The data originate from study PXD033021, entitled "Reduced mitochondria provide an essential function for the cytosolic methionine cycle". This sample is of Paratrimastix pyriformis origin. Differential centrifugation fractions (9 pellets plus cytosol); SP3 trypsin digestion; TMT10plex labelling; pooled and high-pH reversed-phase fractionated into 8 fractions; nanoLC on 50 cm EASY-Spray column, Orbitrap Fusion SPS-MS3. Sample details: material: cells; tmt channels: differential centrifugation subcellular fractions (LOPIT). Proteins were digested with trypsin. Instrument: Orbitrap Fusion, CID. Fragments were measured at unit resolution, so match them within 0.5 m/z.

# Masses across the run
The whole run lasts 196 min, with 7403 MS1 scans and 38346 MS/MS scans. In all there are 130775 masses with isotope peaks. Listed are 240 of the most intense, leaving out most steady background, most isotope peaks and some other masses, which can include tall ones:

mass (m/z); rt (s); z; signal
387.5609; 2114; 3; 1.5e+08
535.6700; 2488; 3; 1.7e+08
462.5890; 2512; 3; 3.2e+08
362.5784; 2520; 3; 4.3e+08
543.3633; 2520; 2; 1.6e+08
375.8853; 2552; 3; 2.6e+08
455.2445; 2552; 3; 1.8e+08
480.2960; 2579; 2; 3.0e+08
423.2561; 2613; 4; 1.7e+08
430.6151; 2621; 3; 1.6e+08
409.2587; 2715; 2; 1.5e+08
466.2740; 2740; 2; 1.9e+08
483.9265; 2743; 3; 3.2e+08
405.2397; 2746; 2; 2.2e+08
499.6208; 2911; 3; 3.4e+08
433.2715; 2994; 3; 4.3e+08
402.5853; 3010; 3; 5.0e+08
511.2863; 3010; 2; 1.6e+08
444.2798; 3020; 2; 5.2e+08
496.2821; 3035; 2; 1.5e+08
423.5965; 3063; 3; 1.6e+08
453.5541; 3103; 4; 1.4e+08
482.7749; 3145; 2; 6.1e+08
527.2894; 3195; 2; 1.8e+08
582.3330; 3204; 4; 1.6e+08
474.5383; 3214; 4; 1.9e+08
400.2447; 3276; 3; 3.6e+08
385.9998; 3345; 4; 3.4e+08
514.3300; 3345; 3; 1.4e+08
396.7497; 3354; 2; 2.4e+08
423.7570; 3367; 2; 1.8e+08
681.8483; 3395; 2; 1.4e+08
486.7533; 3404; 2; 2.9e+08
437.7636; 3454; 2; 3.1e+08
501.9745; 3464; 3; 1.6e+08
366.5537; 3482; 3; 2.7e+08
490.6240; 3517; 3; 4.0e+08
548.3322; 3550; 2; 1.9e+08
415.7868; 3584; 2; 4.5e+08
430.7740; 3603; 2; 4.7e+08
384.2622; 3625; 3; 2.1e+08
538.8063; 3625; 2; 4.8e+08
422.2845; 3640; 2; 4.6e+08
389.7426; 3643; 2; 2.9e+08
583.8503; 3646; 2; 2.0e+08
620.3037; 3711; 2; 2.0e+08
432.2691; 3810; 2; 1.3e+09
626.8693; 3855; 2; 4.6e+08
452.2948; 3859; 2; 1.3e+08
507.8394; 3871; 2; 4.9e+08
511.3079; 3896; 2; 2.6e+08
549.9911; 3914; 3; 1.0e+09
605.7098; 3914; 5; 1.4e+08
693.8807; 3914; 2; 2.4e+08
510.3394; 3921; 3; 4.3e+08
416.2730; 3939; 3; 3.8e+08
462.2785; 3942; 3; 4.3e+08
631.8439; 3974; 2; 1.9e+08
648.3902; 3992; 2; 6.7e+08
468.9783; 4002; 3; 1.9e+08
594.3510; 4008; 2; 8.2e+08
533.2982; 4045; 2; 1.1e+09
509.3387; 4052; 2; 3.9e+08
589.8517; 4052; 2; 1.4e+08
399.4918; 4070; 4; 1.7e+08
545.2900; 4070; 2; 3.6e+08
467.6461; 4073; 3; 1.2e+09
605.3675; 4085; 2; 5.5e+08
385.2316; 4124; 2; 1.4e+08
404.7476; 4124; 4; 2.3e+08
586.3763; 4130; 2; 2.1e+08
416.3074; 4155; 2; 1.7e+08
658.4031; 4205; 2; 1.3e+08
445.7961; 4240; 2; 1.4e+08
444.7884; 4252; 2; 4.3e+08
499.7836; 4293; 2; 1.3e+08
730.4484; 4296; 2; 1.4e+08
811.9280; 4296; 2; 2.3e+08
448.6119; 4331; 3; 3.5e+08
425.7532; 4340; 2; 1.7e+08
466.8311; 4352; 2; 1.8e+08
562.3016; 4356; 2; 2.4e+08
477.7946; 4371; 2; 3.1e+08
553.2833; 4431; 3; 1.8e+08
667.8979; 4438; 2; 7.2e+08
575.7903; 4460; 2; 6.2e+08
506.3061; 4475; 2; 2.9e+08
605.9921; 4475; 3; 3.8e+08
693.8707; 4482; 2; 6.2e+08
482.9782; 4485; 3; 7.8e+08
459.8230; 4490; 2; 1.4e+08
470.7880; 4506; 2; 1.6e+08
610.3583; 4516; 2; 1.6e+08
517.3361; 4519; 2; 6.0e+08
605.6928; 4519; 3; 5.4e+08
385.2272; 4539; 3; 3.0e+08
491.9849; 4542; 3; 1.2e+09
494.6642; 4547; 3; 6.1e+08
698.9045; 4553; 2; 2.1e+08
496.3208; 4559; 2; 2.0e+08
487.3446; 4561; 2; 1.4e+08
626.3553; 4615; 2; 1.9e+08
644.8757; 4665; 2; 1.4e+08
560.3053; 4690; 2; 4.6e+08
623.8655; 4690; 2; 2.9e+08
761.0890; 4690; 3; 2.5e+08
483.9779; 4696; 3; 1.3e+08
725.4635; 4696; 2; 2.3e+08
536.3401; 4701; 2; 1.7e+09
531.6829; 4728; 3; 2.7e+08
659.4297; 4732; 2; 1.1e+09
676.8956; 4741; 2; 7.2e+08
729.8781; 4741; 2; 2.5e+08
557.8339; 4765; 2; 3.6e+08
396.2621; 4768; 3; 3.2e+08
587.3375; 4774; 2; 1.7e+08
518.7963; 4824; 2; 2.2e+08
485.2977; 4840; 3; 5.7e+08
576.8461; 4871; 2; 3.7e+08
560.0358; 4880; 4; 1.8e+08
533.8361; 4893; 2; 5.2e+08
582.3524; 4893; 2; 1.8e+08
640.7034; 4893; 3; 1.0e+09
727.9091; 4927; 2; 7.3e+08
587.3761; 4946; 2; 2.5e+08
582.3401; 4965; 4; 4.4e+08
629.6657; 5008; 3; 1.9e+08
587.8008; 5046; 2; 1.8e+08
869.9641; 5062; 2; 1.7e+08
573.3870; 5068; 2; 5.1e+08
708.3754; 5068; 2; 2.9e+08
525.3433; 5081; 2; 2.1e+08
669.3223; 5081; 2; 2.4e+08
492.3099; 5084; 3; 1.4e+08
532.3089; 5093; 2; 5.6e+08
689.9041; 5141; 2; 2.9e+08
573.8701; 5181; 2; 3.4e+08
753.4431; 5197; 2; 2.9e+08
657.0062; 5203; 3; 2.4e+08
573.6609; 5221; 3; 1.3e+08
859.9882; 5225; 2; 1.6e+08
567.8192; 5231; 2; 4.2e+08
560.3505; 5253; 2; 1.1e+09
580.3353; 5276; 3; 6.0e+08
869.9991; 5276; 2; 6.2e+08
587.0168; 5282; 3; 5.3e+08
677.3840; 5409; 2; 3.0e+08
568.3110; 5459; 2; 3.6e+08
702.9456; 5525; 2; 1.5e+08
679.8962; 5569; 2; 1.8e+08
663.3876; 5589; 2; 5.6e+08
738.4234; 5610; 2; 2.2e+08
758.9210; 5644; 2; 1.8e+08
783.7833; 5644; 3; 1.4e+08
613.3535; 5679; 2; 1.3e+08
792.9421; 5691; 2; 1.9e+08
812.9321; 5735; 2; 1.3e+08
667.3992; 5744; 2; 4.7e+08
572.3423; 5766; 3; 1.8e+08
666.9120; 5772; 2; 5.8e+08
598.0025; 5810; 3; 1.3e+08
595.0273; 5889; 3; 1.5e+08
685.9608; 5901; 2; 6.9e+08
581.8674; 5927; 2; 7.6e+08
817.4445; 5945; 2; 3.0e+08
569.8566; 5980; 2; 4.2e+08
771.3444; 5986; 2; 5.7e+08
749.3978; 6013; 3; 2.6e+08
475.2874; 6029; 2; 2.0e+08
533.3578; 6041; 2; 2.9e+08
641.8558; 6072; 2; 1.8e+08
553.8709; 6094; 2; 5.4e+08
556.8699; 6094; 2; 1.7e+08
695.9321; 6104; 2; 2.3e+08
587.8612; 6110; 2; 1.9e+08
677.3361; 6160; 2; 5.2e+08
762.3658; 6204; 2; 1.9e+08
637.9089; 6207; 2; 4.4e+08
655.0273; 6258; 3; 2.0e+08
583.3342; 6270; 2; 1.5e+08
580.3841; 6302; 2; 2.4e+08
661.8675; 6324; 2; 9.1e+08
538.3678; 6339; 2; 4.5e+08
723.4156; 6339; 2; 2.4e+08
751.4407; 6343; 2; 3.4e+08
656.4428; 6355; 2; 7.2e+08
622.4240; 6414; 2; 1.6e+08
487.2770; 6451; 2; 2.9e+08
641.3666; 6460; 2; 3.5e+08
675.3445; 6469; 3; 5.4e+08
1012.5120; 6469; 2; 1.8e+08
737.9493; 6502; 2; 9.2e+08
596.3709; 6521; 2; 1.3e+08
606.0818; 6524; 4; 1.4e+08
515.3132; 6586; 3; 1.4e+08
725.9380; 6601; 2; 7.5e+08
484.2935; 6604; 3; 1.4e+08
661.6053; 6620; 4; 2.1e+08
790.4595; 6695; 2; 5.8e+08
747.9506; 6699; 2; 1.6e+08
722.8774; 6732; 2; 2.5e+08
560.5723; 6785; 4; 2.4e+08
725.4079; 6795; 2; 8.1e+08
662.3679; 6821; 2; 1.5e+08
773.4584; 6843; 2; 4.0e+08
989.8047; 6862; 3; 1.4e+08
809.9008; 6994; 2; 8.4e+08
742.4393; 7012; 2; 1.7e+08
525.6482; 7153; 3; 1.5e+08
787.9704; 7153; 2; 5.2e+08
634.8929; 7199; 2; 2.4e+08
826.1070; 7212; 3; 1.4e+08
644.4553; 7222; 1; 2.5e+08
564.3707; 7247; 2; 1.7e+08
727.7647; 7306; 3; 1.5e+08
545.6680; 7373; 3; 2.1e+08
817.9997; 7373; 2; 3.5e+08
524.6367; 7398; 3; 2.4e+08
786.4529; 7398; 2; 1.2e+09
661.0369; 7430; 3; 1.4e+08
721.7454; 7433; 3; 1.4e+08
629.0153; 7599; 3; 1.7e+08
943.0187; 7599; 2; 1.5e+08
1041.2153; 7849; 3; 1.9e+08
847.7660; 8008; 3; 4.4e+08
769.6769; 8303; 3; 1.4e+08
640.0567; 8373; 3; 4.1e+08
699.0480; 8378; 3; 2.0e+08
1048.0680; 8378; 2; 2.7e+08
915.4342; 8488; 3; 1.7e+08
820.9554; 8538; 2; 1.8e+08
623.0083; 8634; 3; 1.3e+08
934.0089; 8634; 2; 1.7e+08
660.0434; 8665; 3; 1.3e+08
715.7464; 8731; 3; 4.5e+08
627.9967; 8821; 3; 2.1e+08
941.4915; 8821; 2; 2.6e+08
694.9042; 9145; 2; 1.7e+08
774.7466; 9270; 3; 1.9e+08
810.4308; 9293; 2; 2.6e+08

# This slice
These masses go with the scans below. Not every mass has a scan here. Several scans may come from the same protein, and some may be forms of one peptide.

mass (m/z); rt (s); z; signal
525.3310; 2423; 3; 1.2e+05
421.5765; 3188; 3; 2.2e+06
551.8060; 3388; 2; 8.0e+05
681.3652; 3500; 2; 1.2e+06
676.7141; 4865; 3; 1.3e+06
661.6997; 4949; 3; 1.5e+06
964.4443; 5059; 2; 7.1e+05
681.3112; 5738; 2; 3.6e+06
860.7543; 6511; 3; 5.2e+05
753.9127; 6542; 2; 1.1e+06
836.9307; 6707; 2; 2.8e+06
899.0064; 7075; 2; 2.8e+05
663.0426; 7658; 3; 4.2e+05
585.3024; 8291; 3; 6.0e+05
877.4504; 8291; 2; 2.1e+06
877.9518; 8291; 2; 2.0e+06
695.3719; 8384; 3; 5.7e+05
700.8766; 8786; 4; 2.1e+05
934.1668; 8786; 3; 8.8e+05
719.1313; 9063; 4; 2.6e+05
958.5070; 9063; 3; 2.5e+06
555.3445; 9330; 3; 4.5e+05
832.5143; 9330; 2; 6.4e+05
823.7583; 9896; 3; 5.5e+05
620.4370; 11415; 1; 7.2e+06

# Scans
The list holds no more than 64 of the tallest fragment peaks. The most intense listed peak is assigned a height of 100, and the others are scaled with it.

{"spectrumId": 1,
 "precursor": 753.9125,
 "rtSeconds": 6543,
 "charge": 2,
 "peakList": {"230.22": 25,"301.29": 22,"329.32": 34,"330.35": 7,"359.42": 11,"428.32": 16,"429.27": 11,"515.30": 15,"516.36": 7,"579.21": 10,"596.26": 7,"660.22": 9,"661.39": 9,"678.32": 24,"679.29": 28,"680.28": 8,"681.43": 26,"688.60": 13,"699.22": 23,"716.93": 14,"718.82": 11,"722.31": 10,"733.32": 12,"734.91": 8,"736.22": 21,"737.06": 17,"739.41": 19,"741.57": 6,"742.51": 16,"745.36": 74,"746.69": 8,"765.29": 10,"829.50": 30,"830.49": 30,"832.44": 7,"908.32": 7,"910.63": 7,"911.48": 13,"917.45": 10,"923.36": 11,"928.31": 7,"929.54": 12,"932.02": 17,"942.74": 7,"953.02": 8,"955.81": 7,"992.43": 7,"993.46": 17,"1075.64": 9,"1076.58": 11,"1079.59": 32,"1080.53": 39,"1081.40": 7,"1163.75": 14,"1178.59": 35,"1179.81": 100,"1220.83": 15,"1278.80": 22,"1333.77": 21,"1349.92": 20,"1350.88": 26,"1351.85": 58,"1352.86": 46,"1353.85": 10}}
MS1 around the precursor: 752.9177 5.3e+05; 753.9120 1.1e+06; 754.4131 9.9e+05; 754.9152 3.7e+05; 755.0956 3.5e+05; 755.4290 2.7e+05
Assignments: [(742.51, "y6+"), (829.50, "y7+ +S"), (992.43, "y8+ +Y"), (1079.59, "y9+ +S"), (1178.59, "y10+ +V"), (329.32, "b1+ +[TMT6plex]-V"), (428.32, "b2+ +V"), (515.30, "b3+ +S"), (678.32, "b4+ +Y"), (1075.64, "b7+ +SYF"), (910.63, "b6-H2O+"), (301.29, "a1+"), (745.36, "precursor-H2O++"), (516.36, "b3+ M+1")]
Leading candidate: [TMT6plex]-VVSYSYFSGIR (99%)
Protein: Uncharacterized protein (PAPYR_5158, A0ABQ8UI33)

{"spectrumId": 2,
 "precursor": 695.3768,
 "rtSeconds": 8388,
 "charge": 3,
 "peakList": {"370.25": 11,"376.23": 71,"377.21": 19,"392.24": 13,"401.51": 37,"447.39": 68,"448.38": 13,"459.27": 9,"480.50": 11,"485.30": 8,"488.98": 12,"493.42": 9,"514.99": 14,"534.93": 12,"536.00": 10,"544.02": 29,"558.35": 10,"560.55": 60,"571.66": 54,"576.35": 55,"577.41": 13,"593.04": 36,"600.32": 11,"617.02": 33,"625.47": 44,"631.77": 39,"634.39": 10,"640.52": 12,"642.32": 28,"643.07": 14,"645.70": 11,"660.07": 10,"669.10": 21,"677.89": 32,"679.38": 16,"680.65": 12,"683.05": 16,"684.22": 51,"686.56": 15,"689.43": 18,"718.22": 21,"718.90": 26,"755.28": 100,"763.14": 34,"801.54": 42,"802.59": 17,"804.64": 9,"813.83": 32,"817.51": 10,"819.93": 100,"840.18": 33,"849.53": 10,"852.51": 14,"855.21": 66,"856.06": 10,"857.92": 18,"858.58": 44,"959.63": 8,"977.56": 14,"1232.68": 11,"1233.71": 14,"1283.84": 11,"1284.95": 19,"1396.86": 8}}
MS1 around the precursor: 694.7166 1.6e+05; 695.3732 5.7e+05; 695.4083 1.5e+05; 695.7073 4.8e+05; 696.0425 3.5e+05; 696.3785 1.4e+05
Assignments: [(376.23, "y1+ +K[TMT6plex]"), (447.39, "y2+ +A"), (576.35, "y3+ +E"), (689.43, "y4+ +L"), (852.51, "y5+ +Y"), (485.30, "b3+ +[TMT6plex]-LAA"), (600.32, "b4+ +D"), (959.63, "b7+ +PDF"), (480.50, "b7++"), (560.55, "b8++ +C[Carbamidomethyl]"), (1232.68, "b9+ +L"), (617.02, "b9++"), (755.28, "b11++ +YL"), (855.21, "b13++ +EA"), (558.35, "y3-H2O+"), (679.38, "b5-H2O+"), (377.21, "y1+ M+1"), (448.38, "y2+ M+1"), (577.41, "y3+ M+1")]
Leading candidate: [TMT6plex]-LAADPDFC[Carbamidomethyl]LYLEAK[TMT6plex] (90%)
Protein: Uncharacterized protein (PAPYR_799, A0ABQ8UUH3)

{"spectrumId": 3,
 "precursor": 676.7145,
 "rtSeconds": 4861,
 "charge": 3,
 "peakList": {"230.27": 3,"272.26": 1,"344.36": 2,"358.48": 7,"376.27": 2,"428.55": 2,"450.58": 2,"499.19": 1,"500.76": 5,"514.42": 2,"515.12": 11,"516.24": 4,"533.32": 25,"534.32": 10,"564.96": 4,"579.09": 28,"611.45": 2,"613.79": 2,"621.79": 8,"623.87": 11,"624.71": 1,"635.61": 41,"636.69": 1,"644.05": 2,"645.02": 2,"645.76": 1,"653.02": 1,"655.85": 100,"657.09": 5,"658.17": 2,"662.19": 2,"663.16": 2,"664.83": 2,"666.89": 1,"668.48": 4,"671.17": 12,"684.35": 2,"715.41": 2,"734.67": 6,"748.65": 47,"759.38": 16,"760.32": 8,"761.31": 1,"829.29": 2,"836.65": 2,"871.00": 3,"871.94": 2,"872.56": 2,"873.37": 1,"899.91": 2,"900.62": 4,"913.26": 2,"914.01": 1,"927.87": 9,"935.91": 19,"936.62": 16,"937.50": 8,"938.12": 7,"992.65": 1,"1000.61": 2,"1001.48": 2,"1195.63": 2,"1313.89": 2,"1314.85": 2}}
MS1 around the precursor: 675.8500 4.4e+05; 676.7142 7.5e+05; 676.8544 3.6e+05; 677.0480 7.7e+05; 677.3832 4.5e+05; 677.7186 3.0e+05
Assignments: [(533.32, "y4+"), (759.38, "y6+ +PE"), (872.56, "y7+ +L"), (500.76, "y8++ +Q"), (1313.89, "y11+ +PSE"), (515.12, "b6++"), (579.09, "b7++ +Q"), (635.61, "b8++ +L"), (748.65, "b10++ +PE"), (927.87, "b13++ +PFN"), (671.17, "precursor-H2O+++"), (534.32, "y4+ M+1"), (760.32, "y6+ M+1"), (873.37, "y7+ M+1"), (1314.85, "y11+ M+1")]
Leading candidate: [TMT6plex]-GAK[TMT6plex]PSEQLPEPFNR (99%)
Protein: Vps51 (PAPYR_5388, A0ABQ8UI03)

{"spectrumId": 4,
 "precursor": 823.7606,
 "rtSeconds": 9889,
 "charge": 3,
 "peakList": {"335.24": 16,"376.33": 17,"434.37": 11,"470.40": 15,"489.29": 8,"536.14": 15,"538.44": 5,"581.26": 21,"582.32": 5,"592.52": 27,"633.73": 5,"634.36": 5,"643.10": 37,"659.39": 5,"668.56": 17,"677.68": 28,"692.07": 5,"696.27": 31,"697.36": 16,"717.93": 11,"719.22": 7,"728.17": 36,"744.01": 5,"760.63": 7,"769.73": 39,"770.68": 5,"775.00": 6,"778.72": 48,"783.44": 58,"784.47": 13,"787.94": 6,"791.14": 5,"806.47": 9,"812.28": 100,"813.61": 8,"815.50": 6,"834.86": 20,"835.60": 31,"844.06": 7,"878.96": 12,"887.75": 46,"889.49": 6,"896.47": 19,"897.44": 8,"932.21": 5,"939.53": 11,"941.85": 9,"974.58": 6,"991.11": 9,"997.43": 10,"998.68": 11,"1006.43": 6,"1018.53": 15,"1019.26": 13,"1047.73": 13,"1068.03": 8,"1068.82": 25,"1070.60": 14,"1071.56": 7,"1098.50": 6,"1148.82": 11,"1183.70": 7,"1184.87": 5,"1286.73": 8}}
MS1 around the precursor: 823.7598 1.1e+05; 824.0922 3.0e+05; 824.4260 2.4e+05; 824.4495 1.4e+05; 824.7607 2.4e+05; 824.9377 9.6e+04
Assignments: [(335.24, "y2+ +C[Carbamidomethyl]R"), (434.37, "y3+ +V"), (581.26, "y4+ +F"), (696.27, "y5+ +D"), (783.44, "y6+ +S"), (896.47, "y7+ +L"), (997.43, "y8+ +T"), (1098.50, "y9+ +T"), (1286.73, "y11+ +TS"), (939.53, "b7+"), (470.40, "b7++"), (1070.60, "b8+ +M"), (1183.70, "b9+ +I"), (643.10, "b10++ +T"), (844.06, "b14++"), (887.75, "b15++ +S"), (1018.53, "b17++ +DF"), (1068.03, "b18++ +V"), (677.68, "b11-H2O++"), (728.17, "b12-H2O++"), (778.72, "b13-H2O++"), (582.32, "y4+ M+1"), (697.36, "y5+ M+1"), (784.47, "y6+ M+1"), (897.44, "y7+ M+1"), (1071.56, "b8+ M+1"), (1184.87, "b9+ M+1")]
Leading candidate: [TMT6plex]-TPETPIAMITSTTLSDFVC[Carbamidomethyl]R (99%)
Protein: N-6 adenine-specific DNA methylase (PAPYR_4264, A0ABQ8UL53)

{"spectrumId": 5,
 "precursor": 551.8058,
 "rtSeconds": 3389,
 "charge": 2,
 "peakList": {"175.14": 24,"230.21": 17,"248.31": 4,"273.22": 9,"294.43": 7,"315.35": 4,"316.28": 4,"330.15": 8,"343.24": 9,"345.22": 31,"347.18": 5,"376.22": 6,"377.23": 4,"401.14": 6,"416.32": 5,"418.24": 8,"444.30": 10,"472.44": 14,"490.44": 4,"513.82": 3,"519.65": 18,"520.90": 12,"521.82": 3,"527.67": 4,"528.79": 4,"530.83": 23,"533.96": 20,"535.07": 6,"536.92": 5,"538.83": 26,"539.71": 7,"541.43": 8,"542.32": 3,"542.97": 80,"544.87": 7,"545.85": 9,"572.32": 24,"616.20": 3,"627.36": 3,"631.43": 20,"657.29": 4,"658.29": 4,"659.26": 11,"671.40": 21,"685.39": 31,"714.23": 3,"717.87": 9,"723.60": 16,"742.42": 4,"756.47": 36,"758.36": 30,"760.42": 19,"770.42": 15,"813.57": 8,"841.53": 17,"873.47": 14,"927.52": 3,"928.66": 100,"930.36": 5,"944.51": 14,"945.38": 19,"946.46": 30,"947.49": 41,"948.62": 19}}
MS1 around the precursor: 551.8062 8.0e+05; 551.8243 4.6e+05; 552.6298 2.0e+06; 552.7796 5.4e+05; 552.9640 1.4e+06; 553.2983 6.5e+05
Assignments: [(175.14, "y1+ +R"), (347.18, "y3+ +GD"), (418.24, "y4+ +A"), (659.26, "y6+ +QL"), (758.36, "y7+ +V"), (345.22, "b1+ +[TMT6plex]-D"), (444.30, "b2+ +V"), (572.32, "b3+ +Q"), (685.39, "b4+ +L"), (756.47, "b5+ +A"), (813.57, "b6+ +G"), (928.66, "b7+ +D"), (273.22, "y2-NH3+"), (401.14, "y4-NH3+"), (416.32, "a2+"), (330.15, "y3-NH3+ or y6++"), (542.97, "precursor-H2O++")]
Leading candidate: [TMT6plex]-DVQLAGDR (99%)
Protein: Uncharacterized protein (PAPYR_5158, A0ABQ8UI33)

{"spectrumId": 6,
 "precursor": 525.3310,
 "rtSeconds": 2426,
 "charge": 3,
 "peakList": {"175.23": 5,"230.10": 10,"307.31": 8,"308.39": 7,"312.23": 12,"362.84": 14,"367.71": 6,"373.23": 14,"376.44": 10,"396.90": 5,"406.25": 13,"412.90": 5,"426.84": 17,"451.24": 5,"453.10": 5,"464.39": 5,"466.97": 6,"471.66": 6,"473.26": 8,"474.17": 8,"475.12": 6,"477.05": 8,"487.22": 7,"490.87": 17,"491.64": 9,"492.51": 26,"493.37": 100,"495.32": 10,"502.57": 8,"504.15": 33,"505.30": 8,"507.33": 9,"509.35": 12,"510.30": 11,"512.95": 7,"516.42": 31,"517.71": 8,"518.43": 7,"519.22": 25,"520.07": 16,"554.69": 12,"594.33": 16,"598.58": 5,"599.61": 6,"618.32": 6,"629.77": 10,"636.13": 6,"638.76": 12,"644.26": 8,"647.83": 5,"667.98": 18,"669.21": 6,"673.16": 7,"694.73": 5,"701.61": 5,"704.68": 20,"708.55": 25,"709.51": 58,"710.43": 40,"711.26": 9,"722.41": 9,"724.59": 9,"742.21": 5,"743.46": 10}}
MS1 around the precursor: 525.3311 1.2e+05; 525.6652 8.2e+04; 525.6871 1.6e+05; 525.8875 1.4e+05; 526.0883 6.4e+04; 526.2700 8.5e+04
Assignments: [(376.44, "y1+ +K[TMT6plex]"), (594.33, "y3+ +AF"), (722.41, "y4+ +Q"), (724.59, "b2+ +[TMT6plex]-K[TMT6plex]H"), (362.84, "b2++"), (426.84, "b3++ +Q"), (490.87, "b4++ +Q")]
Leading candidate: [TMT6plex]-K[TMT6plex]HQQAFK[TMT6plex] (30%)
Protein: ubiquitinyl hydrolase 1 (PAPYR_5347, A0ABQ8UNC9), if the peptide is right

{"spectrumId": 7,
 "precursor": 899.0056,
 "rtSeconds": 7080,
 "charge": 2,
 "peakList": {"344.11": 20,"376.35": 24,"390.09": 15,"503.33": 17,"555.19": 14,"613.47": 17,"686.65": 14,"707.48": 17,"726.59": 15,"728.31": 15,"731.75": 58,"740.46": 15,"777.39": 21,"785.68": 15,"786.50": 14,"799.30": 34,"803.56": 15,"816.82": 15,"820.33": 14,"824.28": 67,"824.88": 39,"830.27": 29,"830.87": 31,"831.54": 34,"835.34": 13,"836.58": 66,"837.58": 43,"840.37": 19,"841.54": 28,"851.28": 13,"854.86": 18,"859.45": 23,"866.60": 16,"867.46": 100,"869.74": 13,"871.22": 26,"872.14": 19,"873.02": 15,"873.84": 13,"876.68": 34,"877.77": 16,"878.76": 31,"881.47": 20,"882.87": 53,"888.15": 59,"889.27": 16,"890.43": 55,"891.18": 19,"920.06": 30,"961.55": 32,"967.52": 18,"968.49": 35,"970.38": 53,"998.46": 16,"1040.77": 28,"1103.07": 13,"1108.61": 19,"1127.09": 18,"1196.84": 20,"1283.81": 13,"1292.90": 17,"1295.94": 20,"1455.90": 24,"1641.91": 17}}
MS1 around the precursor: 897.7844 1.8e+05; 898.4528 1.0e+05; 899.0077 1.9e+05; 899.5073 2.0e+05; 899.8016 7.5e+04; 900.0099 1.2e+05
Assignments: [(376.35, "y1+ +K[TMT6plex]"), (836.58, "y5+"), (967.52, "y6+ +M"), (390.09, "b1+ +[TMT6plex]-C[Carbamidomethyl]"), (503.33, "b2+ +I"), (731.75, "b4+ +VE"), (961.55, "b6+ +VM"), (890.43, "precursor-H2O++"), (837.58, "y5+ M+1")]
Leading candidate: [TMT6plex]-C[Carbamidomethyl]IVEVMPYTVK[TMT6plex] (45%)
Protein: ubiquitinyl hydrolase 1 (PAPYR_5347, A0ABQ8UNC9), if the peptide is right

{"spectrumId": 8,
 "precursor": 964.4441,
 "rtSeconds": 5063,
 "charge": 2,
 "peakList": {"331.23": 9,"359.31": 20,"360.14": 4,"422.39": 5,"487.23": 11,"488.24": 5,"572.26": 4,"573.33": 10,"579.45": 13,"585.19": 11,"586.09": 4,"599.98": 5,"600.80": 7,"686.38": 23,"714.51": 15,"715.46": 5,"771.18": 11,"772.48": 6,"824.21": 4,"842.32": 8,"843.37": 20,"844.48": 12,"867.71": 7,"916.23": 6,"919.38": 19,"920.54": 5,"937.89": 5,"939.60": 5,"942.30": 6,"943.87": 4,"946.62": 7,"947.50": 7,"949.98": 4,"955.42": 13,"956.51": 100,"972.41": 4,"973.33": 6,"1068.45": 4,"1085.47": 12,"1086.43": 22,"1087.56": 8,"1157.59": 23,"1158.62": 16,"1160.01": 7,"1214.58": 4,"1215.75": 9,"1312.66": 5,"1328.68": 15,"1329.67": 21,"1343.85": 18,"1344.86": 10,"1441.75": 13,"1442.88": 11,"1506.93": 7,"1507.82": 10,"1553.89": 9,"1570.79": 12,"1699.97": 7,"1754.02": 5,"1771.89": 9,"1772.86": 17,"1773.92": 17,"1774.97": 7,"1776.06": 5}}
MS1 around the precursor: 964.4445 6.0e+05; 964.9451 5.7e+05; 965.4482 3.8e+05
Assignments: [(422.39, "y3+ +C[Carbamidomethyl]SR"), (585.19, "y4+ +Y"), (771.18, "y5+ +W"), (842.32, "y6+ +A"), (956.51, "y7+ +N"), (1085.47, "y8+ +E"), (1214.58, "y9+ +E"), (1328.68, "y10+ +N"), (1441.75, "y11+ +L"), (359.31, "b1+ +[TMT6plex]-E"), (487.23, "b2+ +Q"), (714.51, "b4+ +LN"), (843.37, "b5+ +E"), (972.41, "b6+ +E"), (1086.43, "b7+ +N"), (1157.59, "b8+ +A"), (1343.85, "b9+ +W"), (1506.93, "b10+ +Y"), (1754.02, "b12+ +C[Carbamidomethyl]S"), (331.23, "a1+"), (572.26, "a3+"), (686.38, "a4+"), (360.14, "b1+ M+1"), (488.24, "b2+ M+1"), (586.09, "y4+ M+1"), (715.46, "b4+ M+1"), (844.48, "b5+ M+1"), (1087.56, "b7+ M+1"), (1158.62, "b8+ M+1"), (1344.86, "b9+ M+1"), (1442.88, "y11+ M+1")]
Leading candidate: [TMT6plex]-EQLNEENAWYC[Carbamidomethyl]SR (99%)
Protein: ubiquitinyl hydrolase 1 (PAPYR_5347, A0ABQ8UNC9)

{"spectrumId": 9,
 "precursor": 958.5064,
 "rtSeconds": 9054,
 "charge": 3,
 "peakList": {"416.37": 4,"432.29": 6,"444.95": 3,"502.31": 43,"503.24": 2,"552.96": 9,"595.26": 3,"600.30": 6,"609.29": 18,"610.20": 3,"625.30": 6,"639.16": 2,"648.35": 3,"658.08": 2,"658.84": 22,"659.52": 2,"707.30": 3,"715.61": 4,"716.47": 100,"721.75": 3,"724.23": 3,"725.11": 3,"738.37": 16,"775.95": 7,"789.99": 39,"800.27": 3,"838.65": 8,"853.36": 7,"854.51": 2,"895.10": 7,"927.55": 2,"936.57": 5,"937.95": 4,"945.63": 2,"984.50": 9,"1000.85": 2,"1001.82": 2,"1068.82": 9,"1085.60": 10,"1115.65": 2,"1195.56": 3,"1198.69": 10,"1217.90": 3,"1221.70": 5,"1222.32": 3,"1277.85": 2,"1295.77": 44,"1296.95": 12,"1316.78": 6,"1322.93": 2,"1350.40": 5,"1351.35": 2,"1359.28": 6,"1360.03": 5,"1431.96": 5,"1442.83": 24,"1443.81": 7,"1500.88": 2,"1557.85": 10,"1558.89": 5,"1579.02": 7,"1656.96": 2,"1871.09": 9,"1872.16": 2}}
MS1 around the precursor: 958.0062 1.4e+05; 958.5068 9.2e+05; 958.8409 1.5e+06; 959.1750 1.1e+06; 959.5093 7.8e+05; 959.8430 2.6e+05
Assignments: [(625.30, "y5+"), (738.37, "y6+ +L"), (984.50, "y8+ +MD"), (1085.60, "y9+ +T"), (1198.69, "y10+ +L"), (1295.77, "y11+ +P"), (648.35, "y11++"), (1442.83, "y12+ +F"), (1557.85, "y13+ +D"), (1656.96, "y14+ +V"), (1871.09, "y16+ +TL"), (1221.70, "y19++ +K[TMT6plex]VD"), (432.29, "b2+ +[TMT6plex]-SD"), (444.95, "b4++ +K[TMT6plex]V"), (502.31, "b5++ +D"), (552.96, "b6++ +T"), (1217.90, "b7+ +L"), (609.29, "b7++"), (1316.78, "b8+ +V"), (658.84, "b8++"), (1431.96, "b9+ +D"), (716.47, "b9++"), (1579.02, "b10+ +F"), (789.99, "b10++"), (838.65, "b11++ +P"), (895.10, "b12++ +L"), (945.63, "b13++ +T"), (1068.82, "b15++ +MD"), (1350.40, "b20++"), (1296.95, "y11+ M+1"), (1443.81, "y12+ M+1"), (1558.89, "y13+ M+1")]
Leading candidate: [TMT6plex]-SDK[TMT6plex]VDTLVDFPLTMDLSAYER (99%)
Protein: ubiquitinyl hydrolase 1 (PAPYR_5347, A0ABQ8UNC9)

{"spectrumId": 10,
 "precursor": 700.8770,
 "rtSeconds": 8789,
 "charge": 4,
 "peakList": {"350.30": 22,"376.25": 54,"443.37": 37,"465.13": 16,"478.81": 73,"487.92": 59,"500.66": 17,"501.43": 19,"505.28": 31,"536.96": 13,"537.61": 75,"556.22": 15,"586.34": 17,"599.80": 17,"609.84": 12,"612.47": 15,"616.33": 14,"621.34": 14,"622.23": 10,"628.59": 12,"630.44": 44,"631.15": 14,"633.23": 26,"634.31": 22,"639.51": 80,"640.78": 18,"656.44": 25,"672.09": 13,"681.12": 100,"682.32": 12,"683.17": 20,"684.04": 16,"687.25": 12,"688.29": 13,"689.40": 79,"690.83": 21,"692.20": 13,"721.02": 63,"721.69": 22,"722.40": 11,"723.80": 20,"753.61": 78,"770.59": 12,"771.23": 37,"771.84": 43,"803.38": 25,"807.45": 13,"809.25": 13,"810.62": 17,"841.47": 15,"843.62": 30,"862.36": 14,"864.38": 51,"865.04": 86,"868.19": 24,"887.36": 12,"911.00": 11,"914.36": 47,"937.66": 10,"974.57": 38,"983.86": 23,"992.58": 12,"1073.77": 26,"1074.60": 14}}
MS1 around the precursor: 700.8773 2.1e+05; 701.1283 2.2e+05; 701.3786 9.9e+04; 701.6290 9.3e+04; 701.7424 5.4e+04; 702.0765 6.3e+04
Assignments: [(376.25, "y1+ +K[TMT6plex]"), (505.28, "y2+ +E"), (633.23, "y3+ +Q"), (639.51, "y9++"), (721.02, "y10++ +Y"), (771.84, "y11++ +T"), (864.38, "y12++ +W"), (914.36, "y13++ +V"), (616.33, "b4+"), (974.57, "b8+"), (1073.77, "b9+ +V"), (630.44, "b10++ +W"), (681.12, "b11++ +T"), (992.58, "b16++"), (753.61, "b12-H2O++"), (1074.60, "b9+ M+1")]
Leading candidate: [TMT6plex]-TLATGETAVWTYPESFIAQEK[TMT6plex] (90%)
Protein: Uncharacterized protein (PAPYR_799, A0ABQ8UUH3)

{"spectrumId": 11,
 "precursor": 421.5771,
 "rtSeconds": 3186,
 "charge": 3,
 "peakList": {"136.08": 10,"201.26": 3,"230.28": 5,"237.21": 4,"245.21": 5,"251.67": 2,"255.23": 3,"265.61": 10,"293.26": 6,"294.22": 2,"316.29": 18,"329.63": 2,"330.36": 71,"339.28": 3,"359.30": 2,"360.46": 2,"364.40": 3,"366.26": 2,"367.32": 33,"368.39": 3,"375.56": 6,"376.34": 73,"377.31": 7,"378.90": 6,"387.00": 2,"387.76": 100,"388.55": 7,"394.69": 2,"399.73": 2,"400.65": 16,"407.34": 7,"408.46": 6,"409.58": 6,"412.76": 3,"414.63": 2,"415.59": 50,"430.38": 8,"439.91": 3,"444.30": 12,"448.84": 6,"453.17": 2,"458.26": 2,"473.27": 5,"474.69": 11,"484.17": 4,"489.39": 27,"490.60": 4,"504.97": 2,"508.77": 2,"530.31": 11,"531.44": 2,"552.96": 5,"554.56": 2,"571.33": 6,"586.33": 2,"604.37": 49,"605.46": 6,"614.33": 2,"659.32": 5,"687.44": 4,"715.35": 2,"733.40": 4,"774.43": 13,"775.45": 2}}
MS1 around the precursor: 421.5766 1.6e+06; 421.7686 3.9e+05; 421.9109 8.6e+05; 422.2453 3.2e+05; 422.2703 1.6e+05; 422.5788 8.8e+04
Assignments: none
Leading candidate: none found

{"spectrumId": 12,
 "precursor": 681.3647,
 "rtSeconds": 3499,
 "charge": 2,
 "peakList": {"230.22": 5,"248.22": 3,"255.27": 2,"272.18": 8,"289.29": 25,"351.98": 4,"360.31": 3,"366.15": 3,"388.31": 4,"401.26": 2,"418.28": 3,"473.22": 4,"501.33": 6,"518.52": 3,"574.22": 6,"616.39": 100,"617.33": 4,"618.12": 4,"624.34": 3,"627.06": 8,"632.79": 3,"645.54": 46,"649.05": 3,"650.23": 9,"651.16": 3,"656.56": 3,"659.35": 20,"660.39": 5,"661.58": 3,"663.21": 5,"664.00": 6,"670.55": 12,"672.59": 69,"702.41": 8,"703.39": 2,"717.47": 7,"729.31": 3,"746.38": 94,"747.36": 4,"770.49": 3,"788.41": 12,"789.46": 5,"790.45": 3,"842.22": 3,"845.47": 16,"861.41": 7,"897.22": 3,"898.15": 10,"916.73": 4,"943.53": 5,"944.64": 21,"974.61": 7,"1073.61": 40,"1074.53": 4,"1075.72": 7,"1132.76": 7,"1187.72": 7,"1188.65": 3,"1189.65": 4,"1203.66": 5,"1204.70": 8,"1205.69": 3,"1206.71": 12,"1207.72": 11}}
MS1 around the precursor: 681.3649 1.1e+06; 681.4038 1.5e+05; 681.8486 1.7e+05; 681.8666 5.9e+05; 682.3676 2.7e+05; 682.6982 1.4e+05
Assignments: none
Leading candidate: unknown

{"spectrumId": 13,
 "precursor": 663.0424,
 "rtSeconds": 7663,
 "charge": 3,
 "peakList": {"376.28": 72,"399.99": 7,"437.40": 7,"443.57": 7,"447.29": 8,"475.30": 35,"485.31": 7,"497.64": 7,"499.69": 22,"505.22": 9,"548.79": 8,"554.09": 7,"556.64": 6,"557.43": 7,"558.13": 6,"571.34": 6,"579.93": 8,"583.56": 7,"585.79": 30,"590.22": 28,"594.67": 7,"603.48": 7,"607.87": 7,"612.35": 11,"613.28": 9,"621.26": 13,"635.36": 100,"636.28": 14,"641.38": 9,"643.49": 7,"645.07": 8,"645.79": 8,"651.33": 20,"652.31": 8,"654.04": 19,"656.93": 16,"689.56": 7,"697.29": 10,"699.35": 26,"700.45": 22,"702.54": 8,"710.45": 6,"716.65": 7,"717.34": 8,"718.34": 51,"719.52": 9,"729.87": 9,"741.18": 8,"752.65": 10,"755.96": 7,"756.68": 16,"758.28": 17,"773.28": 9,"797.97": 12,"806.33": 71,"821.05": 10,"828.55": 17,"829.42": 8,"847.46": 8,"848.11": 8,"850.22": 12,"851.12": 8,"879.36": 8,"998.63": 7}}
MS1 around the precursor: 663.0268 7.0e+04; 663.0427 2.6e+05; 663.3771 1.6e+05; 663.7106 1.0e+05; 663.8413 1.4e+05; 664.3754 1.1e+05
Assignments: [(376.28, "y1+ +K[TMT6plex]"), (475.30, "y2+ +V"), (590.22, "y3+ +D"), (718.34, "y5+ +GA"), (828.55, "b5+"), (998.63, "b7+ +GL"), (499.69, "b7++"), (557.43, "b8++ +D"), (585.79, "b9++ +G"), (635.36, "b10++ +V"), (699.35, "b12++ +GA"), (806.33, "b14++ +DV"), (719.52, "y5+ M+1"), (829.42, "b5+ M+1")]
Leading candidate: [TMT6plex]-DELLQGLDGVGADVK[TMT6plex] (99%)
Protein: Uncharacterized protein (PAPYR_6262, A0ABQ8UFT9)

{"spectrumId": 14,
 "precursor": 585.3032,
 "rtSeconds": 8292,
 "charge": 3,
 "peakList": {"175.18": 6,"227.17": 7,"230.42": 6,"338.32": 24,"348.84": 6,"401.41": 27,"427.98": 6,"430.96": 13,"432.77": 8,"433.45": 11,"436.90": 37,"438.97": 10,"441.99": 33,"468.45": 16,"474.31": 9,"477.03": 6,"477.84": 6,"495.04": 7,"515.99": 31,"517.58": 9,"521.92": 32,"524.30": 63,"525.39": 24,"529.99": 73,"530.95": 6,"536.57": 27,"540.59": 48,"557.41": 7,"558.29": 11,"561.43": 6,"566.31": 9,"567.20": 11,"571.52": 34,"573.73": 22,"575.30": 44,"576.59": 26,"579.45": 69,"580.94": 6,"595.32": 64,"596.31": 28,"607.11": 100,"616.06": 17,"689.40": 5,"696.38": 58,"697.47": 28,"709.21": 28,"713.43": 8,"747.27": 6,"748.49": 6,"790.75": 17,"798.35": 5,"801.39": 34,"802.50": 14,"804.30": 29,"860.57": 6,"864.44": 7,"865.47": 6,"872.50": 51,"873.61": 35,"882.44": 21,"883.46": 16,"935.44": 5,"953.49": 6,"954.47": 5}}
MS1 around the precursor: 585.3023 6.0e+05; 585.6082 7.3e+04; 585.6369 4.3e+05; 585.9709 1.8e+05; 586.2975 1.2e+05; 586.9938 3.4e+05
Assignments: [(175.18, "y1+ +R"), (338.32, "y2+ +Y"), (524.30, "y3+ +W"), (595.32, "y4+ +A"), (696.38, "y5+ +T"), (348.84, "y5++"), (882.44, "y6+ +W"), (441.99, "y6++"), (953.49, "y7+ +A"), (474.31, "b2+ +[TMT6plex]-MI"), (575.30, "b3+ +T"), (801.39, "b5+ +PE"), (401.41, "b5++"), (872.50, "b6+ +A"), (436.90, "b6++"), (529.99, "b7++ +W"), (616.06, "b9++ +TA"), (709.21, "b10++ +W"), (790.75, "b11++ +Y"), (864.44, "y6-H2O+"), (432.77, "y6-H2O++"), (935.44, "y7-H2O+"), (468.45, "y7-H2O++"), (557.41, "b3-H2O+"), (571.52, "b8-H2O++"), (607.11, "b9-H2O++"), (579.45, "precursor-H2O+++"), (525.39, "y3+ M+1"), (596.31, "y4+ M+1"), (802.50, "b5+ M+1"), (873.61, "b6+ M+1")]
Leading candidate: [TMT6plex]-MITPEAWTAWYR (99%)
Protein: ubiquitinyl hydrolase 1 (PAPYR_5347, A0ABQ8UNC9)

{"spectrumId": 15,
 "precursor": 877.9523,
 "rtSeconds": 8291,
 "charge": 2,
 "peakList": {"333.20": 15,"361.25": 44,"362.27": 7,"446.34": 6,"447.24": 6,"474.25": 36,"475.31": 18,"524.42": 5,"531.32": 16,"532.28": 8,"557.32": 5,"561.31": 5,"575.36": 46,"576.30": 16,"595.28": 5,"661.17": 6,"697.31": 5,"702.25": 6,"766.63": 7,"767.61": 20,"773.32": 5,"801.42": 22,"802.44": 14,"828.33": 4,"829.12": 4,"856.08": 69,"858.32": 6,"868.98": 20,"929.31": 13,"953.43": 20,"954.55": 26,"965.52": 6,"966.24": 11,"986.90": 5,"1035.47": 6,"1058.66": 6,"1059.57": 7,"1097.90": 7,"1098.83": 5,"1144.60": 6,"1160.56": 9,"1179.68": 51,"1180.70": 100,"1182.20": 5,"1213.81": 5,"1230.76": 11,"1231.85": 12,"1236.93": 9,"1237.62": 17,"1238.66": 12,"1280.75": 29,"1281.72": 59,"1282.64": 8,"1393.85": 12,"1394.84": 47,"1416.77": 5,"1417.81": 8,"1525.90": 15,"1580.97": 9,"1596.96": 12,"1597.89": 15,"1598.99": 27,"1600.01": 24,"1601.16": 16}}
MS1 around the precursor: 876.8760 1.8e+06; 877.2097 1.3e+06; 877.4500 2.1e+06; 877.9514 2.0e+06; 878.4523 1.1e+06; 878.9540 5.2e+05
Assignments: [(524.42, "y3+ +WYR"), (595.28, "y4+ +A"), (953.43, "y7+ +AWT"), (1179.68, "y9+ +PE"), (1280.75, "y10+ +T"), (1393.85, "y11+ +I"), (697.31, "y11++"), (361.25, "b1+ +[TMT6plex]-M"), (474.25, "b2+ +I"), (575.36, "b3+ +T"), (801.42, "b5+ +PE"), (1058.66, "b7+ +AW"), (1230.76, "b9+ +TA"), (1416.77, "b10+ +W"), (557.32, "b3-H2O+"), (333.20, "a1+"), (446.34, "a2+"), (773.32, "a5+"), (362.27, "b1+ M+1"), (576.30, "b3+ M+1"), (802.44, "b5+ M+1")]
Leading candidate: [TMT6plex]-MITPEAWTAWYR via the M+1 peak (99%)
Protein: ubiquitinyl hydrolase 1 (PAPYR_5347, A0ABQ8UNC9)

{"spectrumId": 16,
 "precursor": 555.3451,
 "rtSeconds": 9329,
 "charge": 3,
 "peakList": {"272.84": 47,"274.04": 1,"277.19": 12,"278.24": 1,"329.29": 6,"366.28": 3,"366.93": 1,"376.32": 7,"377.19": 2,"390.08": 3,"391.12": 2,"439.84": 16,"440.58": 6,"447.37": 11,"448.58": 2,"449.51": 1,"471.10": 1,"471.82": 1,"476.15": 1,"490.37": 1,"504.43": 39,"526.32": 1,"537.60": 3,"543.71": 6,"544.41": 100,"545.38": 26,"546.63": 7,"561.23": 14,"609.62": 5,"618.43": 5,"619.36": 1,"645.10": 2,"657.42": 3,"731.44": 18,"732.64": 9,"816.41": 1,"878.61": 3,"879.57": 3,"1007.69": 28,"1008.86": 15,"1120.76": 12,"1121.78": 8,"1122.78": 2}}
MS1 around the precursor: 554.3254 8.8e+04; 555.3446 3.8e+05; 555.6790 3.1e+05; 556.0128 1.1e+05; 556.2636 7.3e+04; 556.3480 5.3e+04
Assignments: [(376.32, "y1+ +K[TMT6plex]"), (447.37, "y2+ +A"), (544.41, "y3+ +P"), (272.84, "y3++"), (657.42, "y4+ +L"), (329.29, "y4++"), (618.43, "b3+ +[TMT6plex]-LQF"), (731.44, "b4+ +L"), (366.28, "b4++"), (878.61, "b5+ +F"), (439.84, "b5++"), (1007.69, "b6+ +E"), (504.43, "b6++"), (1120.76, "b7+ +L"), (561.23, "b7++"), (609.62, "b8++ +P"), (377.19, "y1+ M+1"), (545.38, "y3+ M+1"), (619.36, "b3+ M+1"), (1008.86, "b6+ M+1"), (1121.78, "b7+ M+1")]
Leading candidate: [TMT6plex]-LQFLFELPAK[TMT6plex] (99%)
Protein: Vps51 (PAPYR_5388, A0ABQ8UI03)

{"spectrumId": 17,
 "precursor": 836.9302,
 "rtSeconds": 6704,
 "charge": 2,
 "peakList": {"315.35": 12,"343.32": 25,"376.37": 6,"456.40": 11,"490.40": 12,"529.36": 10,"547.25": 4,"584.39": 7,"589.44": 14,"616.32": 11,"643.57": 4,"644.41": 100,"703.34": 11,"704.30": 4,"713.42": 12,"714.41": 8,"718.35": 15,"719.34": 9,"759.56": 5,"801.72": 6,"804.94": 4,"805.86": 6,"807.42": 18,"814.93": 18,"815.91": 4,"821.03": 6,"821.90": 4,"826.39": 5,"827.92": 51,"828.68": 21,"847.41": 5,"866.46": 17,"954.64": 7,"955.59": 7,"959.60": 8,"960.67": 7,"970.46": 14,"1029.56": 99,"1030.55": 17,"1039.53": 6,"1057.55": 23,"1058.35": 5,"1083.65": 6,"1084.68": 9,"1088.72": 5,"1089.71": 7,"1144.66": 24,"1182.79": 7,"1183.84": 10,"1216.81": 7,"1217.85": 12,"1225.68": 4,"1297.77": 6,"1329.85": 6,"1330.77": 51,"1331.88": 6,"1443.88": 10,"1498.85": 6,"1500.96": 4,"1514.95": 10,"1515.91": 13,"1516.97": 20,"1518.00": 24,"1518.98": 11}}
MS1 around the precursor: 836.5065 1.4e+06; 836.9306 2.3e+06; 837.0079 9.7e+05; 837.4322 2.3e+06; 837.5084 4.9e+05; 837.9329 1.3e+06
Assignments: [(703.34, "y7+"), (866.46, "y8+ +Y"), (1029.56, "y9+ +Y"), (1144.66, "y10+ +D"), (1330.77, "y11+ +W"), (343.32, "b1+ +[TMT6plex]-L"), (529.36, "b2+ +W"), (644.41, "b3+ +D"), (807.42, "b4+ +Y"), (970.46, "b5+ +Y"), (1057.55, "b6+ +S"), (1225.68, "b8+ +PA"), (1498.85, "b11+ +TAT"), (1039.53, "b6-H2O+"), (315.35, "a1+"), (616.32, "y6+ or a3+"), (827.92, "precursor-H2O++"), (704.30, "y7+ M+1"), (1030.55, "y9+ M+1"), (1331.88, "y11+ M+1")]
Leading candidate: [TMT6plex]-LWDYYSPATATR (99%)
Protein: ubiquitinyl hydrolase 1 (PAPYR_5347, A0ABQ8UNC9)

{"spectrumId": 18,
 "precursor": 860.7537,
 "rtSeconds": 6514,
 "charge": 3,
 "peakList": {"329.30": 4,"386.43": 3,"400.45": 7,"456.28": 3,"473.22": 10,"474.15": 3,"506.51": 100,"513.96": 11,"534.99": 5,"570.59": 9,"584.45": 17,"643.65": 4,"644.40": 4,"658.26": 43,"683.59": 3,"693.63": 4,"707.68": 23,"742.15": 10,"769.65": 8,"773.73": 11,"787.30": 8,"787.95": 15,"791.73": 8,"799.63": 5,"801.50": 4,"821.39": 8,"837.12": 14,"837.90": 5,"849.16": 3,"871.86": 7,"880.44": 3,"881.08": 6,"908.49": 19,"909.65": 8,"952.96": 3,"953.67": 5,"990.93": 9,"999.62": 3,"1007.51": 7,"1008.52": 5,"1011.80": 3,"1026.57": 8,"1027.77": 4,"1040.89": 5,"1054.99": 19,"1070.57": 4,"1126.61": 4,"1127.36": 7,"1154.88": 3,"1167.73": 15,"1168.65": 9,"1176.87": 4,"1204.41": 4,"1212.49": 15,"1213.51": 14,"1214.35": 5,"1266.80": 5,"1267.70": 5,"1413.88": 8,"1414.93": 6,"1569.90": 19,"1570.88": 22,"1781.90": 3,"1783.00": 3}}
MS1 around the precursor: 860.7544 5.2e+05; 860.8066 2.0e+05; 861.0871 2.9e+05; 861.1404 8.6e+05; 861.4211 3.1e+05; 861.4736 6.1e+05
Assignments: [(801.50, "y5+"), (1026.57, "y7+ +PQ"), (769.65, "y12++"), (1204.41, "y20++"), (570.59, "b10++"), (513.96, "y7++ or b4+"), (1027.77, "y7+ M+1")]
Leading candidate: [Acetyl]-MEPNQANSEPSVEVPQPAEQK[TMT6plex] (30%)
Protein: ubiquitinyl hydrolase 1 (PAPYR_5347, A0ABQ8UNC9), if the peptide is right

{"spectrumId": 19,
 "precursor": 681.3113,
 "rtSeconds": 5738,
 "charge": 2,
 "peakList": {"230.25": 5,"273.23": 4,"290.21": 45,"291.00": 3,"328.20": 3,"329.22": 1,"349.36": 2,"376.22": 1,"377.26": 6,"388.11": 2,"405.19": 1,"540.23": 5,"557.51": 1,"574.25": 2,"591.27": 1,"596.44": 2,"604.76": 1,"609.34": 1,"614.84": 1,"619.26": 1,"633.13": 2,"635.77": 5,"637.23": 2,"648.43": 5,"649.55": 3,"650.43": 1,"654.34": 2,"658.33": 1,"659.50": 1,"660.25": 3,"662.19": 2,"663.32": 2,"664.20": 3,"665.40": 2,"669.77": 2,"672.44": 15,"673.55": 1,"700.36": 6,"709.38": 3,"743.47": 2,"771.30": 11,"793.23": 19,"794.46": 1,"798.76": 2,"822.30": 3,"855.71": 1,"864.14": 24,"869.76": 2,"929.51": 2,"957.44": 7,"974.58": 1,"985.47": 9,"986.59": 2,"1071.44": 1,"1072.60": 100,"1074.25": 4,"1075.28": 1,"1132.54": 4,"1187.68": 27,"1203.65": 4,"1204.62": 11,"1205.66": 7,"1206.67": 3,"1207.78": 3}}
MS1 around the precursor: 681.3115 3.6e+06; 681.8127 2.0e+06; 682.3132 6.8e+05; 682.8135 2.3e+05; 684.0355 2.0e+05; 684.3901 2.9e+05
Assignments: none
Leading candidate: not identified

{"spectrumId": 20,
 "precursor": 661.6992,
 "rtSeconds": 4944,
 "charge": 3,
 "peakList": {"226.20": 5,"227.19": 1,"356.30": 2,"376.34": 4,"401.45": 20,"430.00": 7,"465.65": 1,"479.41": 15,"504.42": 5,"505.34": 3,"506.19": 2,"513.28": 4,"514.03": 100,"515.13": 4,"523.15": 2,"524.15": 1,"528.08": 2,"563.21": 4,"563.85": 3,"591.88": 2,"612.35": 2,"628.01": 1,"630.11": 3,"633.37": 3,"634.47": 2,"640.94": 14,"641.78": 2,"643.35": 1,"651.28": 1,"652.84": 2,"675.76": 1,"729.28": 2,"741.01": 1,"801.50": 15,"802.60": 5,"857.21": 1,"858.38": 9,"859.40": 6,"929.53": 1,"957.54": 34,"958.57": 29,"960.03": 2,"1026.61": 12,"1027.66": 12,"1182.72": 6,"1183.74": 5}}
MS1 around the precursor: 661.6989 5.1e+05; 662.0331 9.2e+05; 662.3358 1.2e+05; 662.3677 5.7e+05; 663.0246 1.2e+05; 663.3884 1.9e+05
Assignments: [(376.34, "y1+ +K[TMT6plex]"), (504.42, "y2+ +Q"), (633.37, "y3+ +E"), (801.50, "y5+ +PA"), (401.45, "y5++"), (929.53, "y6+ +Q"), (1026.61, "y7+ +P"), (514.03, "y7++"), (563.21, "y8++ +V"), (858.38, "b6+"), (957.54, "b7+ +V"), (479.41, "b7++"), (1182.72, "b9+ +PQ"), (591.88, "b9++"), (634.47, "y3+ M+1"), (802.60, "y5+ M+1"), (859.40, "b6+ M+1"), (1183.74, "b9+ M+1")]
Leading candidate: [TMT6plex]-SEPSVEVPQPAEQK[TMT6plex] (99%)
Protein: ubiquitinyl hydrolase 1 (PAPYR_5347, A0ABQ8UNC9)

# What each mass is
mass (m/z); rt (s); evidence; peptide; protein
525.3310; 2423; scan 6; [TMT6plex]-K[TMT6plex]HQQAFK[TMT6plex] (only a guess); ubiquitinyl hydrolase 1 (A0ABQ8UNC9), if the peptide is right
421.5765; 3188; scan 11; no label; -
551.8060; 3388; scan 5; [TMT6plex]-DVQLAGDR; Uncharacterized protein (A0ABQ8UI33)
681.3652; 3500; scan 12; no label; -
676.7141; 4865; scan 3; [TMT6plex]-GAK[TMT6plex]PSEQLPEPFNR; Vps51 (A0ABQ8UI03)
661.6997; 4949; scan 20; [TMT6plex]-SEPSVEVPQPAEQK[TMT6plex]; ubiquitinyl hydrolase 1 (A0ABQ8UNC9)
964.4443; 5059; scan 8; [TMT6plex]-EQLNEENAWYC[Carbamidomethyl]SR; ubiquitinyl hydrolase 1 (A0ABQ8UNC9)
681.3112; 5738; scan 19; no label; -
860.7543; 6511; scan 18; [Acetyl]-MEPNQANSEPSVEVPQPAEQK[TMT6plex] (only a guess); ubiquitinyl hydrolase 1 (A0ABQ8UNC9), if the peptide is right
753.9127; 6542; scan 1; [TMT6plex]-VVSYSYFSGIR; Uncharacterized protein (A0ABQ8UI33)
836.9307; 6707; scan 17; [TMT6plex]-LWDYYSPATATR; ubiquitinyl hydrolase 1 (A0ABQ8UNC9)
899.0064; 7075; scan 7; [TMT6plex]-C[Carbamidomethyl]IVEVMPYTVK[TMT6plex] (only a guess); ubiquitinyl hydrolase 1 (A0ABQ8UNC9), if the peptide is right
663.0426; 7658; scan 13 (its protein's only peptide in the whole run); [TMT6plex]-DELLQGLDGVGADVK[TMT6plex]; Uncharacterized protein (A0ABQ8UFT9) (rests on one peptide)
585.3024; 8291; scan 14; [TMT6plex]-MITPEAWTAWYR; ubiquitinyl hydrolase 1 (A0ABQ8UNC9)
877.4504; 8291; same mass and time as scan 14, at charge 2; [TMT6plex]-MITPEAWTAWYR; ubiquitinyl hydrolase 1 (A0ABQ8UNC9)
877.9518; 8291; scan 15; [TMT6plex]-MITPEAWTAWYR via the M+1 peak; ubiquitinyl hydrolase 1 (A0ABQ8UNC9)
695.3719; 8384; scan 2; [TMT6plex]-LAADPDFC[Carbamidomethyl]LYLEAK[TMT6plex]; Uncharacterized protein (A0ABQ8UUH3)
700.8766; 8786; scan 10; [TMT6plex]-TLATGETAVWTYPESFIAQEK[TMT6plex]; Uncharacterized protein (A0ABQ8UUH3)
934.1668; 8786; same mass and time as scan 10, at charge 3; [TMT6plex]-TLATGETAVWTYPESFIAQEK[TMT6plex]; Uncharacterized protein (A0ABQ8UUH3)
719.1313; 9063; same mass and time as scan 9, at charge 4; [TMT6plex]-SDK[TMT6plex]VDTLVDFPLTMDLSAYER; ubiquitinyl hydrolase 1 (A0ABQ8UNC9)
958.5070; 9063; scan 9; [TMT6plex]-SDK[TMT6plex]VDTLVDFPLTMDLSAYER; ubiquitinyl hydrolase 1 (A0ABQ8UNC9)
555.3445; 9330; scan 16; [TMT6plex]-LQFLFELPAK[TMT6plex]; Vps51 (A0ABQ8UI03)
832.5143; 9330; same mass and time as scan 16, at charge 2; [TMT6plex]-LQFLFELPAK[TMT6plex]; Vps51 (A0ABQ8UI03)
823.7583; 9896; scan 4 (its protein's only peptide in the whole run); [TMT6plex]-TPETPIAMITSTTLSDFVC[Carbamidomethyl]R; N-6 adenine-specific DNA methylase (A0ABQ8UL53) (rests on one peptide)
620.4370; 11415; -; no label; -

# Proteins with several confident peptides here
- Scans 1 and 5: 2 peptides of Uncharacterized protein (PAPYR_5158, A0ABQ8UI33). These scans cover residues 271-281 and 429-436 of its 492 residues.
- Scans 2 and 10: 2 peptides of Uncharacterized protein (PAPYR_799, A0ABQ8UUH3). These scans cover residues 209-222 and 717-737 of its 740 residues.
- Scans 3 and 16: 2 peptides of Vps51 (PAPYR_5388, A0ABQ8UI03). These scans cover residues 149-158 and 788-801 of its 1069 residues.
- Scans 8, 9, 14, 15, 17 and 20: 5 peptides of ubiquitinyl hydrolase 1 (PAPYR_5347, A0ABQ8UNC9). These scans cover residues 8-21, 181-192, 709-720, 829-841 and 876-896 of its 1055 residues. Scans 6, 7 and 18 may belong here too.